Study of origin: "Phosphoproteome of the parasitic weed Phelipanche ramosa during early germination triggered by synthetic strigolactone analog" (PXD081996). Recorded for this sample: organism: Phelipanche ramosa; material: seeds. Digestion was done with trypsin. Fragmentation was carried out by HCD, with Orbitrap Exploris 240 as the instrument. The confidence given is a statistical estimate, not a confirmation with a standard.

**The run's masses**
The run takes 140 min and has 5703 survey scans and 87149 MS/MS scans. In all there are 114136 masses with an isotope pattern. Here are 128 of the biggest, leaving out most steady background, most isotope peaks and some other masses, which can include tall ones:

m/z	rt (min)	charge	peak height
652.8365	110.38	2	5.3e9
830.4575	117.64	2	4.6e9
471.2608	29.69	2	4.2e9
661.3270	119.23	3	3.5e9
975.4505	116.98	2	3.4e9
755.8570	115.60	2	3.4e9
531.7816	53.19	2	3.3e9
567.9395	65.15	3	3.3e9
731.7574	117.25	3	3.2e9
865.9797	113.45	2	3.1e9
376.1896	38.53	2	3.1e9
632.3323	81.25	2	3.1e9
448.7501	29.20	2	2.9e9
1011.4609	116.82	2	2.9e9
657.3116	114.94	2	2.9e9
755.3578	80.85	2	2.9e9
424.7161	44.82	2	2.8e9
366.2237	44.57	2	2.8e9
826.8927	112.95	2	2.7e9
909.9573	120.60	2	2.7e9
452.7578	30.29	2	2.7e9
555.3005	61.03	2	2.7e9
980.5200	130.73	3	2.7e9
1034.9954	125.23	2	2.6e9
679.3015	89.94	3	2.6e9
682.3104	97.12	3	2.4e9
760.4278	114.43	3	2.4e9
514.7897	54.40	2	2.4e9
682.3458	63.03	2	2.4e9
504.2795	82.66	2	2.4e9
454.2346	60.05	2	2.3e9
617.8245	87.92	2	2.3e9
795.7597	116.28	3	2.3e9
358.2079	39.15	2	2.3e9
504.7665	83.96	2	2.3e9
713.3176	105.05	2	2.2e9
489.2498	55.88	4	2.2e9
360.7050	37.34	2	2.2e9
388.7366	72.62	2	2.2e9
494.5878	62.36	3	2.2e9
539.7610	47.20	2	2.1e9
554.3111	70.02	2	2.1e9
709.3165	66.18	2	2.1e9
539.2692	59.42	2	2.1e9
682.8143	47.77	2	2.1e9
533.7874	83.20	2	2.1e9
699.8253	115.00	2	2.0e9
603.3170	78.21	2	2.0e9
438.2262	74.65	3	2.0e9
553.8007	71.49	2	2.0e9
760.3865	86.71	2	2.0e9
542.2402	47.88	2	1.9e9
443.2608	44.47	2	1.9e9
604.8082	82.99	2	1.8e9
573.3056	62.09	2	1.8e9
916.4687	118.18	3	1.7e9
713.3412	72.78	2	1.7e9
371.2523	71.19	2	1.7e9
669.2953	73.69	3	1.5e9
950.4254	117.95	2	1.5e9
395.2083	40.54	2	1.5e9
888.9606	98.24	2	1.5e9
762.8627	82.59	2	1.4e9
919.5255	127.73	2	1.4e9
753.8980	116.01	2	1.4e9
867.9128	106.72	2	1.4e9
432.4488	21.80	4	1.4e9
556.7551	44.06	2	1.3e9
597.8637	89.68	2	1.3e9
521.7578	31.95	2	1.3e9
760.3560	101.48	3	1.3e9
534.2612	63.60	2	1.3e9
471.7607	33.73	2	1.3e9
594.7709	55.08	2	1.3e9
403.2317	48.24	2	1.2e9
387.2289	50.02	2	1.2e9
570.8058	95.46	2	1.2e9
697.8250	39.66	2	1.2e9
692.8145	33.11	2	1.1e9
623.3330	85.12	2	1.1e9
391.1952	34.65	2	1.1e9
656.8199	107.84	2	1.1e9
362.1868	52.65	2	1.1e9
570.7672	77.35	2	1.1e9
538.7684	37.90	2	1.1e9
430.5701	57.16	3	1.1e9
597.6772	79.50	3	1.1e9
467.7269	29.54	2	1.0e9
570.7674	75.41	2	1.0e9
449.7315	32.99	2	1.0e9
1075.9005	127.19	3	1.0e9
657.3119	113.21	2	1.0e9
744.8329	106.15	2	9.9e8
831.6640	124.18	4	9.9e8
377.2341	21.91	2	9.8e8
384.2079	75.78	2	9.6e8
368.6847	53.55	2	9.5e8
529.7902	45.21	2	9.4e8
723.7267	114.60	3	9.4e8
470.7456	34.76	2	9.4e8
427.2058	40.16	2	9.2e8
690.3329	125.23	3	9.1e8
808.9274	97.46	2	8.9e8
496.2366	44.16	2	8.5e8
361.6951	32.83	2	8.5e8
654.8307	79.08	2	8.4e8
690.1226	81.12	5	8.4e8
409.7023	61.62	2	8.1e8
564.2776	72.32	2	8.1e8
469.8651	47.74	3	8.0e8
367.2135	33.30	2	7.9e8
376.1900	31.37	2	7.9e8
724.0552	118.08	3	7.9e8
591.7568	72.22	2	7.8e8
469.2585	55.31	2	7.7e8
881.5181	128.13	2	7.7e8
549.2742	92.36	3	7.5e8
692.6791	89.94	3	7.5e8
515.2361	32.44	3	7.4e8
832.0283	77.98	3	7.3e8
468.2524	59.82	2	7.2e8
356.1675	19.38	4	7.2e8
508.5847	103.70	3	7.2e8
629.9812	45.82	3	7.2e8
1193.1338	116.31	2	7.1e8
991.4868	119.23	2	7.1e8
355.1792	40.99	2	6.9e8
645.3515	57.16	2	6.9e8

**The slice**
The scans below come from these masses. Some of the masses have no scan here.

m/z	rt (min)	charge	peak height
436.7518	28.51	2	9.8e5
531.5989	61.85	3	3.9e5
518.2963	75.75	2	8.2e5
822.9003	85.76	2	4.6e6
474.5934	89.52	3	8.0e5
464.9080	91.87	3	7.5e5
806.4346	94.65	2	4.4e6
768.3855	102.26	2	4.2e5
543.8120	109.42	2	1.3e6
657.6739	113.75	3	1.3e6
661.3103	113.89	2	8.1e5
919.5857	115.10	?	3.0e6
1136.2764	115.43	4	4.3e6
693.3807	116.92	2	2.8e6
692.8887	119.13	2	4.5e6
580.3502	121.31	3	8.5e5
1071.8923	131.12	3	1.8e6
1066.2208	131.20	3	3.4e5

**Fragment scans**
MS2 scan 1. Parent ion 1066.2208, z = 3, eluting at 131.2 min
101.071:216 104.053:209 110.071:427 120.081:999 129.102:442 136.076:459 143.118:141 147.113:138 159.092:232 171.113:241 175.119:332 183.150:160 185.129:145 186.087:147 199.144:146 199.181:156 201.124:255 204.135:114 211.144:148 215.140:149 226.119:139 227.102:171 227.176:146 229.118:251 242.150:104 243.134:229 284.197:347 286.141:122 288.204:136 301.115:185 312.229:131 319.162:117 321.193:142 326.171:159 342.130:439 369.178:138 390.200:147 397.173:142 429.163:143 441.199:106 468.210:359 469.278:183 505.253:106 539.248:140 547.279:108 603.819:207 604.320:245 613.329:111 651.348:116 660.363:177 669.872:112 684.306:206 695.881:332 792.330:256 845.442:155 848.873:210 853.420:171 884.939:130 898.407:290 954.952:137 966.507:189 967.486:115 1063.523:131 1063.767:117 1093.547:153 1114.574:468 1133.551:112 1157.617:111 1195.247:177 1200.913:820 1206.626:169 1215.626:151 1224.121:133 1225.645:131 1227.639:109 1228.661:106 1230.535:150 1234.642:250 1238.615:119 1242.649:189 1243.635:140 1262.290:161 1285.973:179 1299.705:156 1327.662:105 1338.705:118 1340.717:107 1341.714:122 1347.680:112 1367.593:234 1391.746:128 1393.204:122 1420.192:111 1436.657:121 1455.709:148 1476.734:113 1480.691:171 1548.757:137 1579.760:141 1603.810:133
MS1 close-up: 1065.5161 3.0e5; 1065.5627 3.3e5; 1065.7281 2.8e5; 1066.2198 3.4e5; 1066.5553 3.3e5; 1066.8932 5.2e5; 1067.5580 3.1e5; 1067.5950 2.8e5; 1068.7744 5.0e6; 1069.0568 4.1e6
Candidate sequences:
* DIMQNHLLQILALFAMETPVSLDAEDIR: good, 90%
Annotated peaks: Q immonium at 101.07, M immonium at 104.05, H immonium at 110.07, F immonium at 120.08, y1 at 175.12, a2 at 201.12, b2 at 229.12, y2 at 288.20, b9²⁺ at 547.28, b10²⁺ at 603.82, b10²⁺ M+1 at 604.32, b11²⁺ at 660.36, b12²⁺ at 695.88, b9 at 1093.55, y10 at 1114.57, b10 at 1206.63, y11 at 1215.63

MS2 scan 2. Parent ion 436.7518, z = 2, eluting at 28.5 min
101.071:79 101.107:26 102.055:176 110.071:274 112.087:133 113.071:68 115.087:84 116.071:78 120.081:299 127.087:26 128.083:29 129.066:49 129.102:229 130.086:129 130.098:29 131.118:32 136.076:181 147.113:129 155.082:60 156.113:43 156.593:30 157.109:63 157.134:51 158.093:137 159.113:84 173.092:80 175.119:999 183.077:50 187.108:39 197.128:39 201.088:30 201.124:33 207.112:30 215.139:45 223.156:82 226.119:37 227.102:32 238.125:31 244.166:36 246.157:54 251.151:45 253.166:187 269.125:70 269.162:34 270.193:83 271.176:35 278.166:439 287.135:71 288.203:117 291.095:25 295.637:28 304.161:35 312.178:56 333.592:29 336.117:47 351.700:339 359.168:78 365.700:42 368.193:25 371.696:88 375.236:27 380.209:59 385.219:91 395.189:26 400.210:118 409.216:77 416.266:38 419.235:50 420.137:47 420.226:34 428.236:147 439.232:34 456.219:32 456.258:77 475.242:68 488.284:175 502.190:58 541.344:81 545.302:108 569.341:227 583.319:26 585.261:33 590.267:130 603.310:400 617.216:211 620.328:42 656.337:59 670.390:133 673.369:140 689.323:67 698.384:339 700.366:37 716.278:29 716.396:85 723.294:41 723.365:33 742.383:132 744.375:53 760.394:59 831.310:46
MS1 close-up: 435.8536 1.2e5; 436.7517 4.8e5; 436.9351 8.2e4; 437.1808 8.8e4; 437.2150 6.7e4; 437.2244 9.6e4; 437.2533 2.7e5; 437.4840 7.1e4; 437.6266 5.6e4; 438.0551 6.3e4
Candidate sequences:
* RLDALER: tentative, 45%
* RIDALER: tentative, 45%
I/L variants: identical fragment masses.
Annotated peaks (first sequence): E immonium at 102.06, R-NH3 immonium at 112.09, y1-H2O at 157.11, y1-NH3 at 158.09, y1 at 175.12, b2-NH3 at 253.17, b2 at 270.19, y2-NH3 at 287.14, y2 at 304.16, b3-NH3 at 368.19, b3 at 385.22, precursor-NH3²⁺ at 428.24, b4-NH3 at 439.23, b4 at 456.26, y4 at 488.28, a5 at 541.34, b5 at 569.34, y5 at 603.31, a6 at 670.39, b6 at 698.38, y6 at 716.40

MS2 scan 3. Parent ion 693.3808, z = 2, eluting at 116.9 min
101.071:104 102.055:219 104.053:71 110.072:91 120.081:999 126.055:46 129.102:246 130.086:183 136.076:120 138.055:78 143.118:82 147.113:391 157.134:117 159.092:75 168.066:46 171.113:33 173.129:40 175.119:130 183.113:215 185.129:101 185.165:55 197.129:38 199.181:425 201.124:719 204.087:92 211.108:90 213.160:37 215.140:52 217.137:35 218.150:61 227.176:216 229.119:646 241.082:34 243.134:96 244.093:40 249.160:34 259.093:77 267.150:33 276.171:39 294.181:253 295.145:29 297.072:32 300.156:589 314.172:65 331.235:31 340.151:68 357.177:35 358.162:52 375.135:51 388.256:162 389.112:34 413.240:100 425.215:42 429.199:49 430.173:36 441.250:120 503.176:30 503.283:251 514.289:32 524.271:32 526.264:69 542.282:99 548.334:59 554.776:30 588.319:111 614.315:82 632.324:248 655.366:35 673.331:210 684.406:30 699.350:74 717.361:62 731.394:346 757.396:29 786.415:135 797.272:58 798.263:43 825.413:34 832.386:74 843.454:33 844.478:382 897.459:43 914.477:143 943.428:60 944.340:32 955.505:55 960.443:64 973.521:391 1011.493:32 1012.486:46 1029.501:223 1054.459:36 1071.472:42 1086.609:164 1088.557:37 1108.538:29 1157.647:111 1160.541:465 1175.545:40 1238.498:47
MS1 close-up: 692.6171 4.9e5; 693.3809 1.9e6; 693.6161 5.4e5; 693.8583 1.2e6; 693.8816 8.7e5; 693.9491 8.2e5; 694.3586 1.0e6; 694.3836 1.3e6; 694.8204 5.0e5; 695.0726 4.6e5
Candidate sequences:
* DLALELVEN(deam)GLAK: firm, 99%
Annotated peaks: E immonium at 102.06, y1-H2O at 129.10, y1-NH3 at 130.09, int(GL-CO) at 143.12, y1 at 147.11, int(LA-CO) at 157.13, int(GL) at 171.11, int(LA) at 185.13, int(LV-CO) at 185.17, a2 at 201.12, b2-H2O at 211.11, int(LV) at 213.16, int(LE-CO) at 215.14, y2 at 218.15, b2 at 229.12, int(LE) at 243.13, b3 at 300.16, int(ALE) at 314.17, y3 at 331.24, int(N(deam)GLA) at 357.18, y4 at 388.26, b4 at 413.24, y5 at 503.28, a5 at 514.29, b5-H2O at 524.27, b5 at 542.28, y6-H2O at 614.32, y6 at 632.32, b6 at 655.37, y7 at 731.39, y8 at 844.48, y9-H2O at 955.51, y9 at 973.52, y10 at 1086.61, y11 at 1157.65

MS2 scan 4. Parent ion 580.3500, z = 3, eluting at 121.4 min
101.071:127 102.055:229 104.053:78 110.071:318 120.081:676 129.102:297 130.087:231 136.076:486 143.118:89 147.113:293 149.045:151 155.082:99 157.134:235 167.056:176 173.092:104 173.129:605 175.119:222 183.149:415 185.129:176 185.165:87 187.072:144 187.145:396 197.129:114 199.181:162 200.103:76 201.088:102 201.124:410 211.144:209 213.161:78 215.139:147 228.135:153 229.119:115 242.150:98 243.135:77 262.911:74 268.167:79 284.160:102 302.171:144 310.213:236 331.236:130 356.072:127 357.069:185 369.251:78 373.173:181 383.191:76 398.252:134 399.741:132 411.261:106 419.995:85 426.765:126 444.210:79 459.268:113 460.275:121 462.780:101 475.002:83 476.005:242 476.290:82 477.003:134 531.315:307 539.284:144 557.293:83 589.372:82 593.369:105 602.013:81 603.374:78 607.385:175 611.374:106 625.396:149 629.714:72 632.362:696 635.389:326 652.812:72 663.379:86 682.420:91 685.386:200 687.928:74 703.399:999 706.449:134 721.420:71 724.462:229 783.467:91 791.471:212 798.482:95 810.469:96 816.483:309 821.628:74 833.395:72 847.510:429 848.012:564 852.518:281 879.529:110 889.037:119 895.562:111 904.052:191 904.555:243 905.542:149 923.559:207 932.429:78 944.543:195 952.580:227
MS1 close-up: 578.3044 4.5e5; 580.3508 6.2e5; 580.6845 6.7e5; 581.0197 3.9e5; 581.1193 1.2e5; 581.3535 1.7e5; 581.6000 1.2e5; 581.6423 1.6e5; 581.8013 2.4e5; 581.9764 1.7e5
Candidate sequences: no confident match

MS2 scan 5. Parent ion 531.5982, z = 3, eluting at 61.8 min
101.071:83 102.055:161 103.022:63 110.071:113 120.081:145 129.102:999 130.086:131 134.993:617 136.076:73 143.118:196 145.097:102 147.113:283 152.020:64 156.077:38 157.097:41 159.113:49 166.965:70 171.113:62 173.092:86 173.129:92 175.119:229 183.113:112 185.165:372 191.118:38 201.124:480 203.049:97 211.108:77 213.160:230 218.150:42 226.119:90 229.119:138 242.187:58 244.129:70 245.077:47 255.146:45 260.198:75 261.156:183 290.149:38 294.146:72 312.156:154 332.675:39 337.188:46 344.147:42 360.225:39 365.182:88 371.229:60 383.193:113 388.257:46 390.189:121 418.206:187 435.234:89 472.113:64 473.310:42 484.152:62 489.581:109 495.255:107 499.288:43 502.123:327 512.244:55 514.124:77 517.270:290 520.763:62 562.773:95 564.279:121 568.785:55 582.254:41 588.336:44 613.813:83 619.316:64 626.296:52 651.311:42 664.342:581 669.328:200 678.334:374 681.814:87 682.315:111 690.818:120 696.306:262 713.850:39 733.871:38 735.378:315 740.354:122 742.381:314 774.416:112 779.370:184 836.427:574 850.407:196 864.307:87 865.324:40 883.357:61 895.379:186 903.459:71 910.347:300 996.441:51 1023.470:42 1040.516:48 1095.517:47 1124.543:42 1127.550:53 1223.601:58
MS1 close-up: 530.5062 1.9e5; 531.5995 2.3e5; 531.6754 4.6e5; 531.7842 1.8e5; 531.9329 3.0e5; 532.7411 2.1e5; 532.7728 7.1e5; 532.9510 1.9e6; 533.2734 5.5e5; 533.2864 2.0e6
Candidate sequences:
* IVEDLKDESEPYR: firm, 99%
Annotated peaks: E immonium at 102.06, Y immonium at 136.08, y1 at 175.12, a2 at 185.17, b2 at 213.16, y3-NH3 at 418.21, y3 at 435.23, y8²⁺ at 512.24, y4 at 564.28, y9²⁺ at 568.79, y10²⁺ at 626.30, y5 at 651.31, y11-H2O²⁺ at 681.81, y11-H2O²⁺ M+1 at 682.32, y11²⁺ at 690.82, y12²⁺ at 740.35, y7 at 895.38, y8 at 1023.47

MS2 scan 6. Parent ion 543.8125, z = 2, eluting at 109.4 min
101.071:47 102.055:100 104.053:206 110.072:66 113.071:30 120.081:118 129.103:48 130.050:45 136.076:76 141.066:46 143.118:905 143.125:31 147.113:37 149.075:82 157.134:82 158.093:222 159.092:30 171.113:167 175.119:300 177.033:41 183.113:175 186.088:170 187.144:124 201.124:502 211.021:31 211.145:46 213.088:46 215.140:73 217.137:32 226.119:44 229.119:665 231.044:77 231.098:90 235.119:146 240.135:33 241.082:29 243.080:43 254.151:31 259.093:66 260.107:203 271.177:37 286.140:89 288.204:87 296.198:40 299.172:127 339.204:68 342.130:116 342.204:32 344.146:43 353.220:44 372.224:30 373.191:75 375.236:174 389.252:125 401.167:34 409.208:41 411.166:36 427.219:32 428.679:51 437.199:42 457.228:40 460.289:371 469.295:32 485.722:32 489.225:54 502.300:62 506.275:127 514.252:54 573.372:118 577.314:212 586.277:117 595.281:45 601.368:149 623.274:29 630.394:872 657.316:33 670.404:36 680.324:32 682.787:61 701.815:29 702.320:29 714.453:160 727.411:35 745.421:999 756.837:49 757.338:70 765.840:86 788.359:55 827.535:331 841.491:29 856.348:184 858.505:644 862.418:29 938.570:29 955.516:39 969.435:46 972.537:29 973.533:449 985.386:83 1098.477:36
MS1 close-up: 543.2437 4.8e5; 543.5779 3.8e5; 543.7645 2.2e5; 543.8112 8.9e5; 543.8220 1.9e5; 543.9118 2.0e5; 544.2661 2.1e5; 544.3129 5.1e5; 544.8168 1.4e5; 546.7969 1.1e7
Candidate sequences:
* LDLDGLATLR: firm, 99%
Annotated peaks: int(GL-CO) at 143.12, y1-NH3 at 158.09, int(GL) at 171.11, y1 at 175.12, int(TL-CO) at 187.14, a2 at 201.12, int(TL) at 215.14, b2 at 229.12, y2-NH3 at 271.18, int(LDG) at 286.14, y2 at 288.20, b3 at 342.20, int(DLD) at 344.15, y3-NH3 at 372.22, y3 at 389.25, int(DLDG) at 401.17, b4 at 457.23, y4 at 460.29, b5 at 514.25, y5 at 573.37, y6 at 630.39, y7-H2O at 727.41, y7 at 745.42, y8 at 858.51, y9-H2O at 955.52, y9 at 973.53

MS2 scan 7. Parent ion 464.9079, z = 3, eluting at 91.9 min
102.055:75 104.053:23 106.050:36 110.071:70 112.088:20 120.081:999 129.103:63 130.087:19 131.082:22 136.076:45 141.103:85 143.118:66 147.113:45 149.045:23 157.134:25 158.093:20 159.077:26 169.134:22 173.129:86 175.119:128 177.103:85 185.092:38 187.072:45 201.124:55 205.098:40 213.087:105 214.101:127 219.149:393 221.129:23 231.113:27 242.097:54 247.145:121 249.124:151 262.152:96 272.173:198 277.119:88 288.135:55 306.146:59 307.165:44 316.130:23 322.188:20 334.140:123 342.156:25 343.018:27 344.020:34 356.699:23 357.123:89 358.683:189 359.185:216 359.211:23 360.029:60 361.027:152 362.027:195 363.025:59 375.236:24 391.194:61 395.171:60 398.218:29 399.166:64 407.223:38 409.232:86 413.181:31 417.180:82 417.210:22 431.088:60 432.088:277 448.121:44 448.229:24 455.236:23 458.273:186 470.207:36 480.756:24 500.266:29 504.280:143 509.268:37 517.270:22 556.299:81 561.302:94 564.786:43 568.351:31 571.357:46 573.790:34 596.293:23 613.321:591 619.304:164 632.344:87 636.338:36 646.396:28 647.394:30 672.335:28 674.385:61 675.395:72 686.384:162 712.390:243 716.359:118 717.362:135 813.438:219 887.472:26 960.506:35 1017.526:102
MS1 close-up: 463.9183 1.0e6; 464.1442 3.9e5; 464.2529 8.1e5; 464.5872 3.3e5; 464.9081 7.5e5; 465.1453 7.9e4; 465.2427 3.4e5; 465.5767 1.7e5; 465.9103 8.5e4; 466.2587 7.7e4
Candidate sequences:
* VFEGFTVGFHPR: firm, 99%
Annotated peaks: E immonium at 102.06, H immonium at 110.07, R-NH3 immonium at 112.09, F immonium at 120.08, y1-NH3 at 158.09, int(EG-CO) at 159.08, int(TV-CO) at 173.13, y1 at 175.12, int(GF-CO) at 177.10, int(EG) at 187.07, int(TV) at 201.12, int(GF) at 205.10, a2 at 219.15, int(FT-CO) at 221.13, int(FT-H2O) at 231.11, b2 at 247.15, int(FT) at 249.12, y2 at 272.17, int(FE) at 277.12, int(GFT-H2O) at 288.14, int(GFT) at 306.15, y5²⁺ at 307.17, int(FEG-H2O) at 316.13, int(FEG) at 334.14, int(GFH) at 342.16, y6²⁺ at 356.70, y7-H2O²⁺ at 398.22, y7²⁺ at 407.22, y3 at 409.23, y8²⁺ at 480.76, y9-H2O²⁺ at 500.27, y9²⁺ at 509.27, y4 at 556.30, y10-H2O²⁺ at 564.79, y10²⁺ at 573.79, y5-NH3 at 596.29, y5 at 613.32, y6 at 712.39, y7 at 813.44, y8 at 960.51, y9 at 1017.53

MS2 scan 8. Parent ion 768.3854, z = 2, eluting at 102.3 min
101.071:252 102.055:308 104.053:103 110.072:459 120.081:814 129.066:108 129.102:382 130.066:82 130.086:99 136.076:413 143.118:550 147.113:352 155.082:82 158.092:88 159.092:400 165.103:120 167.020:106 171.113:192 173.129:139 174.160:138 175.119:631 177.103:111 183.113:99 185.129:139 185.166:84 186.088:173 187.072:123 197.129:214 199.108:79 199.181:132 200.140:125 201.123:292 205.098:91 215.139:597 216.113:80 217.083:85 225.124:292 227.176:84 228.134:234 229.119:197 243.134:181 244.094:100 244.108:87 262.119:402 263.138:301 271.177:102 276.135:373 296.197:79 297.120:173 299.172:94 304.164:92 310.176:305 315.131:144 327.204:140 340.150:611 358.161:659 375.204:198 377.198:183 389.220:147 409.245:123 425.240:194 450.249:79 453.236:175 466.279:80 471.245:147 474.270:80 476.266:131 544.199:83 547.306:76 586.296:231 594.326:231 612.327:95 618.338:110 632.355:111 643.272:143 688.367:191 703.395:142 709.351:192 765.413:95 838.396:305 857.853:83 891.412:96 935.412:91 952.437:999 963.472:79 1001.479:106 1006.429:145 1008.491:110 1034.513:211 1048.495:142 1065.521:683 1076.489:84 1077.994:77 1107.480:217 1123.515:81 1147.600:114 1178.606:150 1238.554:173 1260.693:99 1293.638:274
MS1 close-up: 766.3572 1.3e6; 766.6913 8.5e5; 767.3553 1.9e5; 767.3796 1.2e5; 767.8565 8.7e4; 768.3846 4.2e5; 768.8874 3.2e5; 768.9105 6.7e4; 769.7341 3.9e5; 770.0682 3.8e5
Candidate sequences:
* ELDLLNEDANVYK: firm, 99%
Annotated peaks: a1 at 102.06, y1-H2O at 129.10, y1-NH3 at 130.09, Y immonium at 136.08, y1 at 147.11, a2 at 215.14, b2-H2O at 225.12, b2 at 243.13, y2 at 310.18, b3-H2O at 340.15, b3 at 358.16, y3 at 409.25, b4-H2O at 453.24, b4 at 471.25, y5 at 594.33, y6 at 709.35, y7 at 838.40, y8-NH3 at 935.41, y8 at 952.44, y9-NH3 at 1048.50, y9 at 1065.52, y10 at 1178.61, y11 at 1293.64

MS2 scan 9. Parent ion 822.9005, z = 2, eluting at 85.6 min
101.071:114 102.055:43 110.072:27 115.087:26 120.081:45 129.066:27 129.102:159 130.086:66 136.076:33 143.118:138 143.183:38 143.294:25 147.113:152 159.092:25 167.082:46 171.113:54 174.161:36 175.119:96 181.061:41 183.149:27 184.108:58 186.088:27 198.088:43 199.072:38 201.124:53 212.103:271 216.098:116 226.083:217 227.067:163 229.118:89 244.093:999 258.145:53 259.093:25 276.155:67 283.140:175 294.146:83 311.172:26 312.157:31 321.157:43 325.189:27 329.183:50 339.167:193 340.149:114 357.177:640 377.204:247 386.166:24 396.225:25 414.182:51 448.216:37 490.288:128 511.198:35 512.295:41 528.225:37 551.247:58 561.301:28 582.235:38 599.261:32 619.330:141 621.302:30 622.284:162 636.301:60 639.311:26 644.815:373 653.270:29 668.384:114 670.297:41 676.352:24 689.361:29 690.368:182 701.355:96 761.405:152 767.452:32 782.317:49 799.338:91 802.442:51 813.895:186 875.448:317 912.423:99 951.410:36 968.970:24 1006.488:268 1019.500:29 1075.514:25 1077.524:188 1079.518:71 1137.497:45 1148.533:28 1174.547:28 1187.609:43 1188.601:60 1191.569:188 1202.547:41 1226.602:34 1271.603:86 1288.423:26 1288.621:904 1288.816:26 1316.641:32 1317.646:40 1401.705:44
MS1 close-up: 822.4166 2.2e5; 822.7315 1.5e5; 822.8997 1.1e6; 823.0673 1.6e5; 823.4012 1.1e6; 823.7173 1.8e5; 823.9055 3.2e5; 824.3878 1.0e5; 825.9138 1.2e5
Candidate sequences:
* QDLPNAMNVADITDK: firm, 98%
Annotated peaks: a1 at 101.07, y1-H2O at 129.10, y1-NH3 at 130.09, int(VA-CO) at 143.12, y1 at 147.11, int(VA) at 171.11, int(PN-CO) at 184.11, int(NA) at 186.09, int(DL-CO) at 201.12, int(PN) at 212.10, a2 at 216.10, b2-H2O at 226.08, b2-NH3 at 227.07, int(DL) at 229.12, b2 at 244.09, int(PNA) at 283.14, int(LPN) at 325.19, a3 at 329.18, b3-H2O at 339.17, b3-NH3 at 340.15, b3 at 357.18, int(LPNA) at 396.23, int(PNAM) at 414.18, int(PNAMN) at 528.23, b5-NH3 at 551.25, b6-H2O at 621.30, b6-NH3 at 622.28, y12-NH3²⁺ at 636.30, b6 at 639.31, y12²⁺ at 644.82, y13²⁺ at 701.36, y7 at 761.41, precursor-H2O²⁺ at 813.90, y8 at 875.45, y9 at 1006.49, y10 at 1077.52, y11-NH3 at 1174.55, y11 at 1191.57, y12-NH3 at 1271.60, y12 at 1288.62, y13 at 1401.71

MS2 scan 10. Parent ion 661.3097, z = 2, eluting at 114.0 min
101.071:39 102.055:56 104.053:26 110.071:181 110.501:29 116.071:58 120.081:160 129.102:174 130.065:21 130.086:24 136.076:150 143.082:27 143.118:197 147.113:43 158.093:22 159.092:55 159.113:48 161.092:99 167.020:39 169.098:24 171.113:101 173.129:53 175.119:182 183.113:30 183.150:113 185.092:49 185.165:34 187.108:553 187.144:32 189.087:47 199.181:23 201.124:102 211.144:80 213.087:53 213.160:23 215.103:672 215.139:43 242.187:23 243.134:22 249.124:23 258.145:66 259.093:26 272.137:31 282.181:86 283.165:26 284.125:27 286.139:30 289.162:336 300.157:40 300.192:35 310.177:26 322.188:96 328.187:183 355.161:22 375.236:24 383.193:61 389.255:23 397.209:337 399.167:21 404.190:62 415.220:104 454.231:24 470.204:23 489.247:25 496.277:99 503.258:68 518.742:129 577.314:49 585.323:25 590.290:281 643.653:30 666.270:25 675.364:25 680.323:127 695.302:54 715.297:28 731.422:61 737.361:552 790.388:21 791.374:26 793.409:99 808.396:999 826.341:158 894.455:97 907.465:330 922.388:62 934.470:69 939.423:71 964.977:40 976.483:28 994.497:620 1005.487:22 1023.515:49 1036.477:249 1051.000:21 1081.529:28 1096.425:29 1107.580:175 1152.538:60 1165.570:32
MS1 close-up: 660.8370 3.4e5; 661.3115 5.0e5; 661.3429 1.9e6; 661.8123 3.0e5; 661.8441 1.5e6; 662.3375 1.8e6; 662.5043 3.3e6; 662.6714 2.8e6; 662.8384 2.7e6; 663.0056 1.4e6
Candidate sequences:
* DGLPLMEEDFR: good, 90%
Annotated peaks: E immonium at 102.06, M immonium at 104.05, F immonium at 120.08, y1-NH3 at 158.09, y1 at 175.12, a3 at 258.15, b3 at 286.14, y2 at 322.19, b4 at 383.19, b5 at 496.28, y8²⁺ at 518.74, y5 at 695.30, y6 at 826.34, y7 at 939.42, y8 at 1036.48
Further peaks fit a co-eluting peptide: DVLSVAFSVDNR (2+), giving b2 at 215.10, y2 at 289.16, b3 at 328.19, y3 at 404.19, b4 at 415.22, y4 at 503.26, b6 at 585.32, y5 at 590.29, y6 at 737.36, y7 at 808.40, y8 at 907.47, y9 at 994.50, y10 at 1107.58

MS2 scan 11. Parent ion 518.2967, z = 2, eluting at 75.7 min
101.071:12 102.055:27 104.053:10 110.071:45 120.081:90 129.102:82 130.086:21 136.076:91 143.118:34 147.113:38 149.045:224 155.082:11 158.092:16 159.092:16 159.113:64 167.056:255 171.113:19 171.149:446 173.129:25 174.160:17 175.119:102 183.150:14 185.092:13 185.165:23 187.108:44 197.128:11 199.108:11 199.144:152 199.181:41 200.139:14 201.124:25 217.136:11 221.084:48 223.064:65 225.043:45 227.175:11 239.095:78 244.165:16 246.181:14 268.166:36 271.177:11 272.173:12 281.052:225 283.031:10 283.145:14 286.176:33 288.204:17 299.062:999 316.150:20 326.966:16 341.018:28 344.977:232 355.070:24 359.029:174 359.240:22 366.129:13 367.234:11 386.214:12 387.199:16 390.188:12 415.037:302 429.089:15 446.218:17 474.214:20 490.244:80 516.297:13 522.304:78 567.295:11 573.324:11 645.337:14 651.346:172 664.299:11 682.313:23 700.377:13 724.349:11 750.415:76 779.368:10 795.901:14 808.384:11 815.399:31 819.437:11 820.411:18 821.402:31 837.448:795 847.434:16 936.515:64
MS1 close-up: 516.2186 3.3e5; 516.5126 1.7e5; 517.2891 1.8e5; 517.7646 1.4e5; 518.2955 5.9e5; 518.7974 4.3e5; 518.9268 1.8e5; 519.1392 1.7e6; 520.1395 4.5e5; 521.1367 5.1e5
Candidate sequences:
* VVSVEYALR: firm, 99%
Annotated peaks: E immonium at 102.06, Y immonium at 136.08, y1-NH3 at 158.09, a2 at 171.15, y1 at 175.12, b2 at 199.14, b3-H2O at 268.17, y2-NH3 at 271.18, b3 at 286.18, y2 at 288.20, int(SVE) at 316.15, y3 at 359.24, b4-H2O at 367.23, y4 at 522.30, y5 at 651.35, y6 at 750.42, y7-H2O at 819.44, y7 at 837.45, y8 at 936.52

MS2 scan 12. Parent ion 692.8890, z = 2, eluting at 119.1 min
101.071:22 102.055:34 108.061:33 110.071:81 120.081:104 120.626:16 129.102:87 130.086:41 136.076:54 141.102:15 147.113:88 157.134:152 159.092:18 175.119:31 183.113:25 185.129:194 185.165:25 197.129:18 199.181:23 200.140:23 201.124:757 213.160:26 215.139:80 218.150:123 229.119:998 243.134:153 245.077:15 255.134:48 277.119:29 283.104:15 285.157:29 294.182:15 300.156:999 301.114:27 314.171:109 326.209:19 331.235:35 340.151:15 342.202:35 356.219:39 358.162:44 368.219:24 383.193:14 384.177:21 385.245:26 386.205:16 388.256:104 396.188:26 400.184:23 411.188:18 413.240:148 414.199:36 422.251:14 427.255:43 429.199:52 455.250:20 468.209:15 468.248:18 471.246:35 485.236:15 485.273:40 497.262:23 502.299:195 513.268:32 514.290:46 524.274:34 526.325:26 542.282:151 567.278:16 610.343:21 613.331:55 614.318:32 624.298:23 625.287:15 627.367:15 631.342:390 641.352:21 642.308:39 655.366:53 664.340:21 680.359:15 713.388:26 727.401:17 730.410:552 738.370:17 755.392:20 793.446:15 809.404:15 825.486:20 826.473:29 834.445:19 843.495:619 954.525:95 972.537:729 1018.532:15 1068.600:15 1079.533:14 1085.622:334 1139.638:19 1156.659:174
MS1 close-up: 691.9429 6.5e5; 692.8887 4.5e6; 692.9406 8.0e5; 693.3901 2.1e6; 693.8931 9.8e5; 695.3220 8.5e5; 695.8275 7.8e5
Against scan 3, the neutral mass is about 0.98 Da lighter. The peaks in common include scan 3's b3, b4, b5, b6, y1, y2, y3 and y4. Moved by the same mass: that scan's y5 to 502.30, y6 to 631.34, y7 to 730.41, y8 to 843.50, y9 to 972.54.
Candidate sequences:
* DLALELVENGLAK: firm, 99%
Annotated peaks: E immonium at 102.06, y1-H2O at 129.10, y1-NH3 at 130.09, y1 at 147.11, int(LA-CO) at 157.13, int(LA) at 185.13, int(LV-CO) at 185.17, y2-H2O at 200.14, a2 at 201.12, int(LV) at 213.16, int(LE-CO) at 215.14, y2 at 218.15, b2 at 229.12, int(LE) at 243.13, int(ENG-H2O) at 283.10, int(NGL) at 285.16, b3 at 300.16, int(ENG) at 301.11, int(ALE) at 314.17, y3 at 331.24, int(ELV) at 342.20, int(LEL) at 356.22, a4 at 385.25, y4 at 388.26, int(VENG) at 400.18, b4 at 413.24, int(ENGL) at 414.20, y8²⁺ at 422.25, int(LALE) at 427.26, int(ELVE) at 471.25, y5-NH3 at 485.27, y5 at 502.30, a5 at 514.29, b5-H2O at 524.27, b5 at 542.28, y6-H2O at 613.33, y6-NH3 at 614.32, y6 at 631.34, b6 at 655.37, y7-NH3 at 713.39, y7 at 730.41, y8-H2O at 825.49, y8-NH3 at 826.47, y8 at 843.50, y9-H2O at 954.53, y9 at 972.54, y10-NH3 at 1068.60, y10 at 1085.62, y11-NH3 at 1139.64, y11 at 1156.66

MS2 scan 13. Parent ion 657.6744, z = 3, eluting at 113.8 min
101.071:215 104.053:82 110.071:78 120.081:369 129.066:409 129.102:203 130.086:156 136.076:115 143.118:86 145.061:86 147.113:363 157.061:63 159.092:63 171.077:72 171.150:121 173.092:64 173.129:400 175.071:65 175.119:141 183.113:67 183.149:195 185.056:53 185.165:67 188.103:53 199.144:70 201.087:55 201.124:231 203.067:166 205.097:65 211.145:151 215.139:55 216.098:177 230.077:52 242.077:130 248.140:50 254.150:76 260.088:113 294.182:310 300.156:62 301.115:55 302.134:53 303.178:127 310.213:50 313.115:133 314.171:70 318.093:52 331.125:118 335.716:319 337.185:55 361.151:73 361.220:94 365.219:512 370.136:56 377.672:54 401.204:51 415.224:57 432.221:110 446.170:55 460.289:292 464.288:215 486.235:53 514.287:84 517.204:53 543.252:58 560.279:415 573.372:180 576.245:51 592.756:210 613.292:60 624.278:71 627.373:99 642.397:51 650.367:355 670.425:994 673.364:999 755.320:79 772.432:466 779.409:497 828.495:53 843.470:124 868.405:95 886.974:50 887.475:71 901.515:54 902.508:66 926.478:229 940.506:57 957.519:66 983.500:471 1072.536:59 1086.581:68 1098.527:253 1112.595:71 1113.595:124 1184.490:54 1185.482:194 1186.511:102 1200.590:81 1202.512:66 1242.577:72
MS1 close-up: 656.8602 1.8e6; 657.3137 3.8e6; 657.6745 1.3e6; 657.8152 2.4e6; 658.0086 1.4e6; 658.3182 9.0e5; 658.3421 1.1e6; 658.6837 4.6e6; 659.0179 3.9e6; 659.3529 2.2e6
Candidate sequences:
* QFIDHMLSDDVPLVVSR: good, 90%
Annotated peaks: a1 at 101.07, M immonium at 104.05, H immonium at 110.07, F immonium at 120.08, y1 at 175.12, a2 at 248.14, int(VPL) at 310.21, int(SDD) at 318.09, y6²⁺ at 335.72, y3 at 361.22, b6-H2O²⁺ at 377.67, y4 at 460.29, b4-H2O at 486.24, y5 at 573.37, b10-H2O²⁺ at 592.76, b5-NH3 at 624.28, y6 at 670.43, b6-NH3 at 755.32, b7-NH3 at 868.41, y10 at 1086.58, b10-NH3 at 1185.48, b10 at 1202.51

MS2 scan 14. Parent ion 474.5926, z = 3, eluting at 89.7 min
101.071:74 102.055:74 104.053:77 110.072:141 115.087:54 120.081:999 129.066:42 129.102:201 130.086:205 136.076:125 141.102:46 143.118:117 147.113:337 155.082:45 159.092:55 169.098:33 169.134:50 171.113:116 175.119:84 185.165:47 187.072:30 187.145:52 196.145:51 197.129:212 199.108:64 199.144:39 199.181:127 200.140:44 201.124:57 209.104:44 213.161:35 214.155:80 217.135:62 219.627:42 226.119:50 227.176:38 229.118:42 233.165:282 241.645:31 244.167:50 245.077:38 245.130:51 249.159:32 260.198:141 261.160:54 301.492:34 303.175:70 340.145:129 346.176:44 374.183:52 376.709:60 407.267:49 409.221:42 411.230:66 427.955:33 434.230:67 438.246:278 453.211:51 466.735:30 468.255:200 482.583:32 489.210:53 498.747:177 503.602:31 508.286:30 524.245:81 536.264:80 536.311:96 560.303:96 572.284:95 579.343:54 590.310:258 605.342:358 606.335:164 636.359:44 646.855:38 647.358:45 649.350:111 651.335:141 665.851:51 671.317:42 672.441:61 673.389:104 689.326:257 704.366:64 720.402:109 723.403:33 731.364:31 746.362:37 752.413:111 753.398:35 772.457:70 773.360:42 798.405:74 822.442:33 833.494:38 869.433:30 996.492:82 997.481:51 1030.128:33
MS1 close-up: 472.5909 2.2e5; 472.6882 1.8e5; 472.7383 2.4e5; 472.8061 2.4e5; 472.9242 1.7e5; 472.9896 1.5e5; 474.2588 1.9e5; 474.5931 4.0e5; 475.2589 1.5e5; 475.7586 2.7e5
Candidate sequences:
* QIGRPAFDEFLK via the M+1 peak: firm, 99%
Annotated peaks: a1 at 101.07, E immonium at 102.06, F immonium at 120.08, y1-H2O at 129.10, y1-NH3 at 130.09, int(PA-CO) at 141.10, int(IG-CO) at 143.12, y1 at 147.11, int(PA) at 169.10, int(IG) at 171.11, a2 at 214.16, b4-NH3²⁺ at 219.63, int(FL-CO) at 233.17, int(DE) at 245.08, y2 at 260.20, int(FL) at 261.16, b6-H2O²⁺ at 303.18, b7-H2O²⁺ at 376.71, y3 at 407.27, b8-H2O²⁺ at 434.23, b4-NH3 at 438.25, precursor-H2O³⁺ at 468.26, b9-H2O²⁺ at 498.75, y4 at 536.31, b10-H2O²⁺ at 572.28, y10²⁺ at 590.31, b6-NH3 at 606.34, y11²⁺ at 646.86, y11²⁺ M+1 at 647.36, y5 at 651.34, b7-H2O at 752.41, b7-NH3 at 753.40, y6 at 798.41, y7 at 869.43, b9-H2O at 996.49, b9-NH3 at 997.48

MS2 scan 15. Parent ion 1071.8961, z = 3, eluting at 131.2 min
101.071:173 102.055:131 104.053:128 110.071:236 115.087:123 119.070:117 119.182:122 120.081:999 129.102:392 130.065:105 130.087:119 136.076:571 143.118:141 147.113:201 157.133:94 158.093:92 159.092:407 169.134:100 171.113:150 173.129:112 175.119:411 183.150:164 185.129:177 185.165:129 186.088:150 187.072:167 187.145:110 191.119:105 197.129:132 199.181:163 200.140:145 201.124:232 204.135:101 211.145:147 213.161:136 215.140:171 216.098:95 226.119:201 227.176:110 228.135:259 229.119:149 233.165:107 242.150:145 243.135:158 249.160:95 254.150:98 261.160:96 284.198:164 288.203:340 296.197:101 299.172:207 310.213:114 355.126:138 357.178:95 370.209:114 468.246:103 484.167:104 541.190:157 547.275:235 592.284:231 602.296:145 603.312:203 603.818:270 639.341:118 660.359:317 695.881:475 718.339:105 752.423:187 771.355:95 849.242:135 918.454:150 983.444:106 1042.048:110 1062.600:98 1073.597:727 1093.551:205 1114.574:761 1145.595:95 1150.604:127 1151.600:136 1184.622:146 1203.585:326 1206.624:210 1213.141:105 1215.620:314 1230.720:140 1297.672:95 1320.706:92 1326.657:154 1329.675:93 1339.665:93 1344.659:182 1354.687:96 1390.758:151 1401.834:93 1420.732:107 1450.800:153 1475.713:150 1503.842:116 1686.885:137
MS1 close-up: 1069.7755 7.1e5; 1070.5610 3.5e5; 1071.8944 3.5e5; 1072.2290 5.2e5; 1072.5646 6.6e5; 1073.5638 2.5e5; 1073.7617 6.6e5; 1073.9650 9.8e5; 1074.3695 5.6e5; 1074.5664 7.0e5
Candidate sequences:
* DIMQNHLLQILALFAM(ox)ETPVSLDAEDIR via the M+1 peak: good, 90%
Annotated peaks: Q immonium at 101.07, E immonium at 102.06, M immonium at 104.05, H immonium at 110.07, F immonium at 120.08, y1-NH3 at 158.09, y1 at 175.12, a2 at 201.12, b2 at 229.12, y2 at 288.20, b9²⁺ at 547.28, y5 at 603.31, b10²⁺ at 603.82, b11²⁺ at 660.36, b12²⁺ at 695.88, y6 at 718.34, b13²⁺ at 752.42, y8 at 918.45, b9 at 1093.55, y10 at 1114.57, b10 at 1206.62, y11 at 1215.62, y23-NH3²⁺ at 1297.67, y12-H2O at 1326.66, y12 at 1344.66, y24-NH3²⁺ at 1354.69, b12 at 1390.76, b13 at 1503.84

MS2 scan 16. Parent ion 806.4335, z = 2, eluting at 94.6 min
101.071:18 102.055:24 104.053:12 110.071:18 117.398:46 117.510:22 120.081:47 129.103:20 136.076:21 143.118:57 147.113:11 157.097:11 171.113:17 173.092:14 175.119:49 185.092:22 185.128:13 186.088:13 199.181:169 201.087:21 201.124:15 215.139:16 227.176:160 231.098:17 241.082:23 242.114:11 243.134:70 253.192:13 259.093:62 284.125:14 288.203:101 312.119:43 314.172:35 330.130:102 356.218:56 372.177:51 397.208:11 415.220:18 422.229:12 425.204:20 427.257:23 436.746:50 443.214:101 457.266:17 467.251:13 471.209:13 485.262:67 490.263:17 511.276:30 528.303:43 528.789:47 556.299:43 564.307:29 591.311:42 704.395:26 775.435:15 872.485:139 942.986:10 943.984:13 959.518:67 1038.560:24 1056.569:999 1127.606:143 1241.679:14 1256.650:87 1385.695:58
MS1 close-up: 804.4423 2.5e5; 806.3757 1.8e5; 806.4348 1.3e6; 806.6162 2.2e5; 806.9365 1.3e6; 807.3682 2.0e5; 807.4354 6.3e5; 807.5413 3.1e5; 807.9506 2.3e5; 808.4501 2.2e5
Candidate sequences:
* LLEEAPSPALTSDLR: firm, 99%
Annotated peaks: E immonium at 102.06, int(PS-CO) at 157.10, int(EA-CO) at 173.09, y1 at 175.12, int(PS) at 185.09, int(AL) at 185.13, a2 at 199.18, int(EA) at 201.09, int(LT) at 215.14, b2 at 227.18, int(EE-CO) at 231.10, int(EE-H2O) at 241.08, int(LE) at 243.13, int(EE) at 259.09, y2 at 288.20, int(EEA-H2O) at 312.12, int(EEA) at 330.13, b3 at 356.22, int(LEE) at 372.18, y8²⁺ at 436.75, int(LEEA) at 443.21, a4 at 457.27, b4-H2O at 467.25, b4 at 485.26, y4 at 490.26, a5 at 528.30, y10²⁺ at 528.79, b5 at 556.30, y11²⁺ at 564.31, y5 at 591.31, y6 at 704.40, y7 at 775.44, y8 at 872.49, y9 at 959.52, y10-H2O at 1038.56, y10 at 1056.57, y11 at 1127.61, y12 at 1256.65, y13 at 1385.70

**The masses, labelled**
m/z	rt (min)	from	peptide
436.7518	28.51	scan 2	RLDALER (I or L uncertain)
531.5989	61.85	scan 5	IVEDLKDESEPYR
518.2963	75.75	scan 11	VVSVEYALR
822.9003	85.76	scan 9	QDLPNAMNVADITDK
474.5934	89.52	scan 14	QIGRPAFDEFLK via the M+1 peak
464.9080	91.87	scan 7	VFEGFTVGFHPR
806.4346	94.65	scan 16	LLEEAPSPALTSDLR
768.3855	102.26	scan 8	ELDLLNEDANVYK
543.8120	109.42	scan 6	LDLDGLATLR
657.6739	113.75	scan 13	QFIDHMLSDDVPLVVSR
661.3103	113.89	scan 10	DGLPLMEEDFR
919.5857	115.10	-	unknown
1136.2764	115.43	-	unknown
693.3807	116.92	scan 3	DLALELVEN(deam)GLAK
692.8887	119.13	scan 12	DLALELVENGLAK
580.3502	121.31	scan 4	unknown
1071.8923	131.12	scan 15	DIMQNHLLQILALFAM(ox)ETPVSLDAEDIR via the M+1 peak
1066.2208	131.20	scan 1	DIMQNHLLQILALFAMETPVSLDAEDIR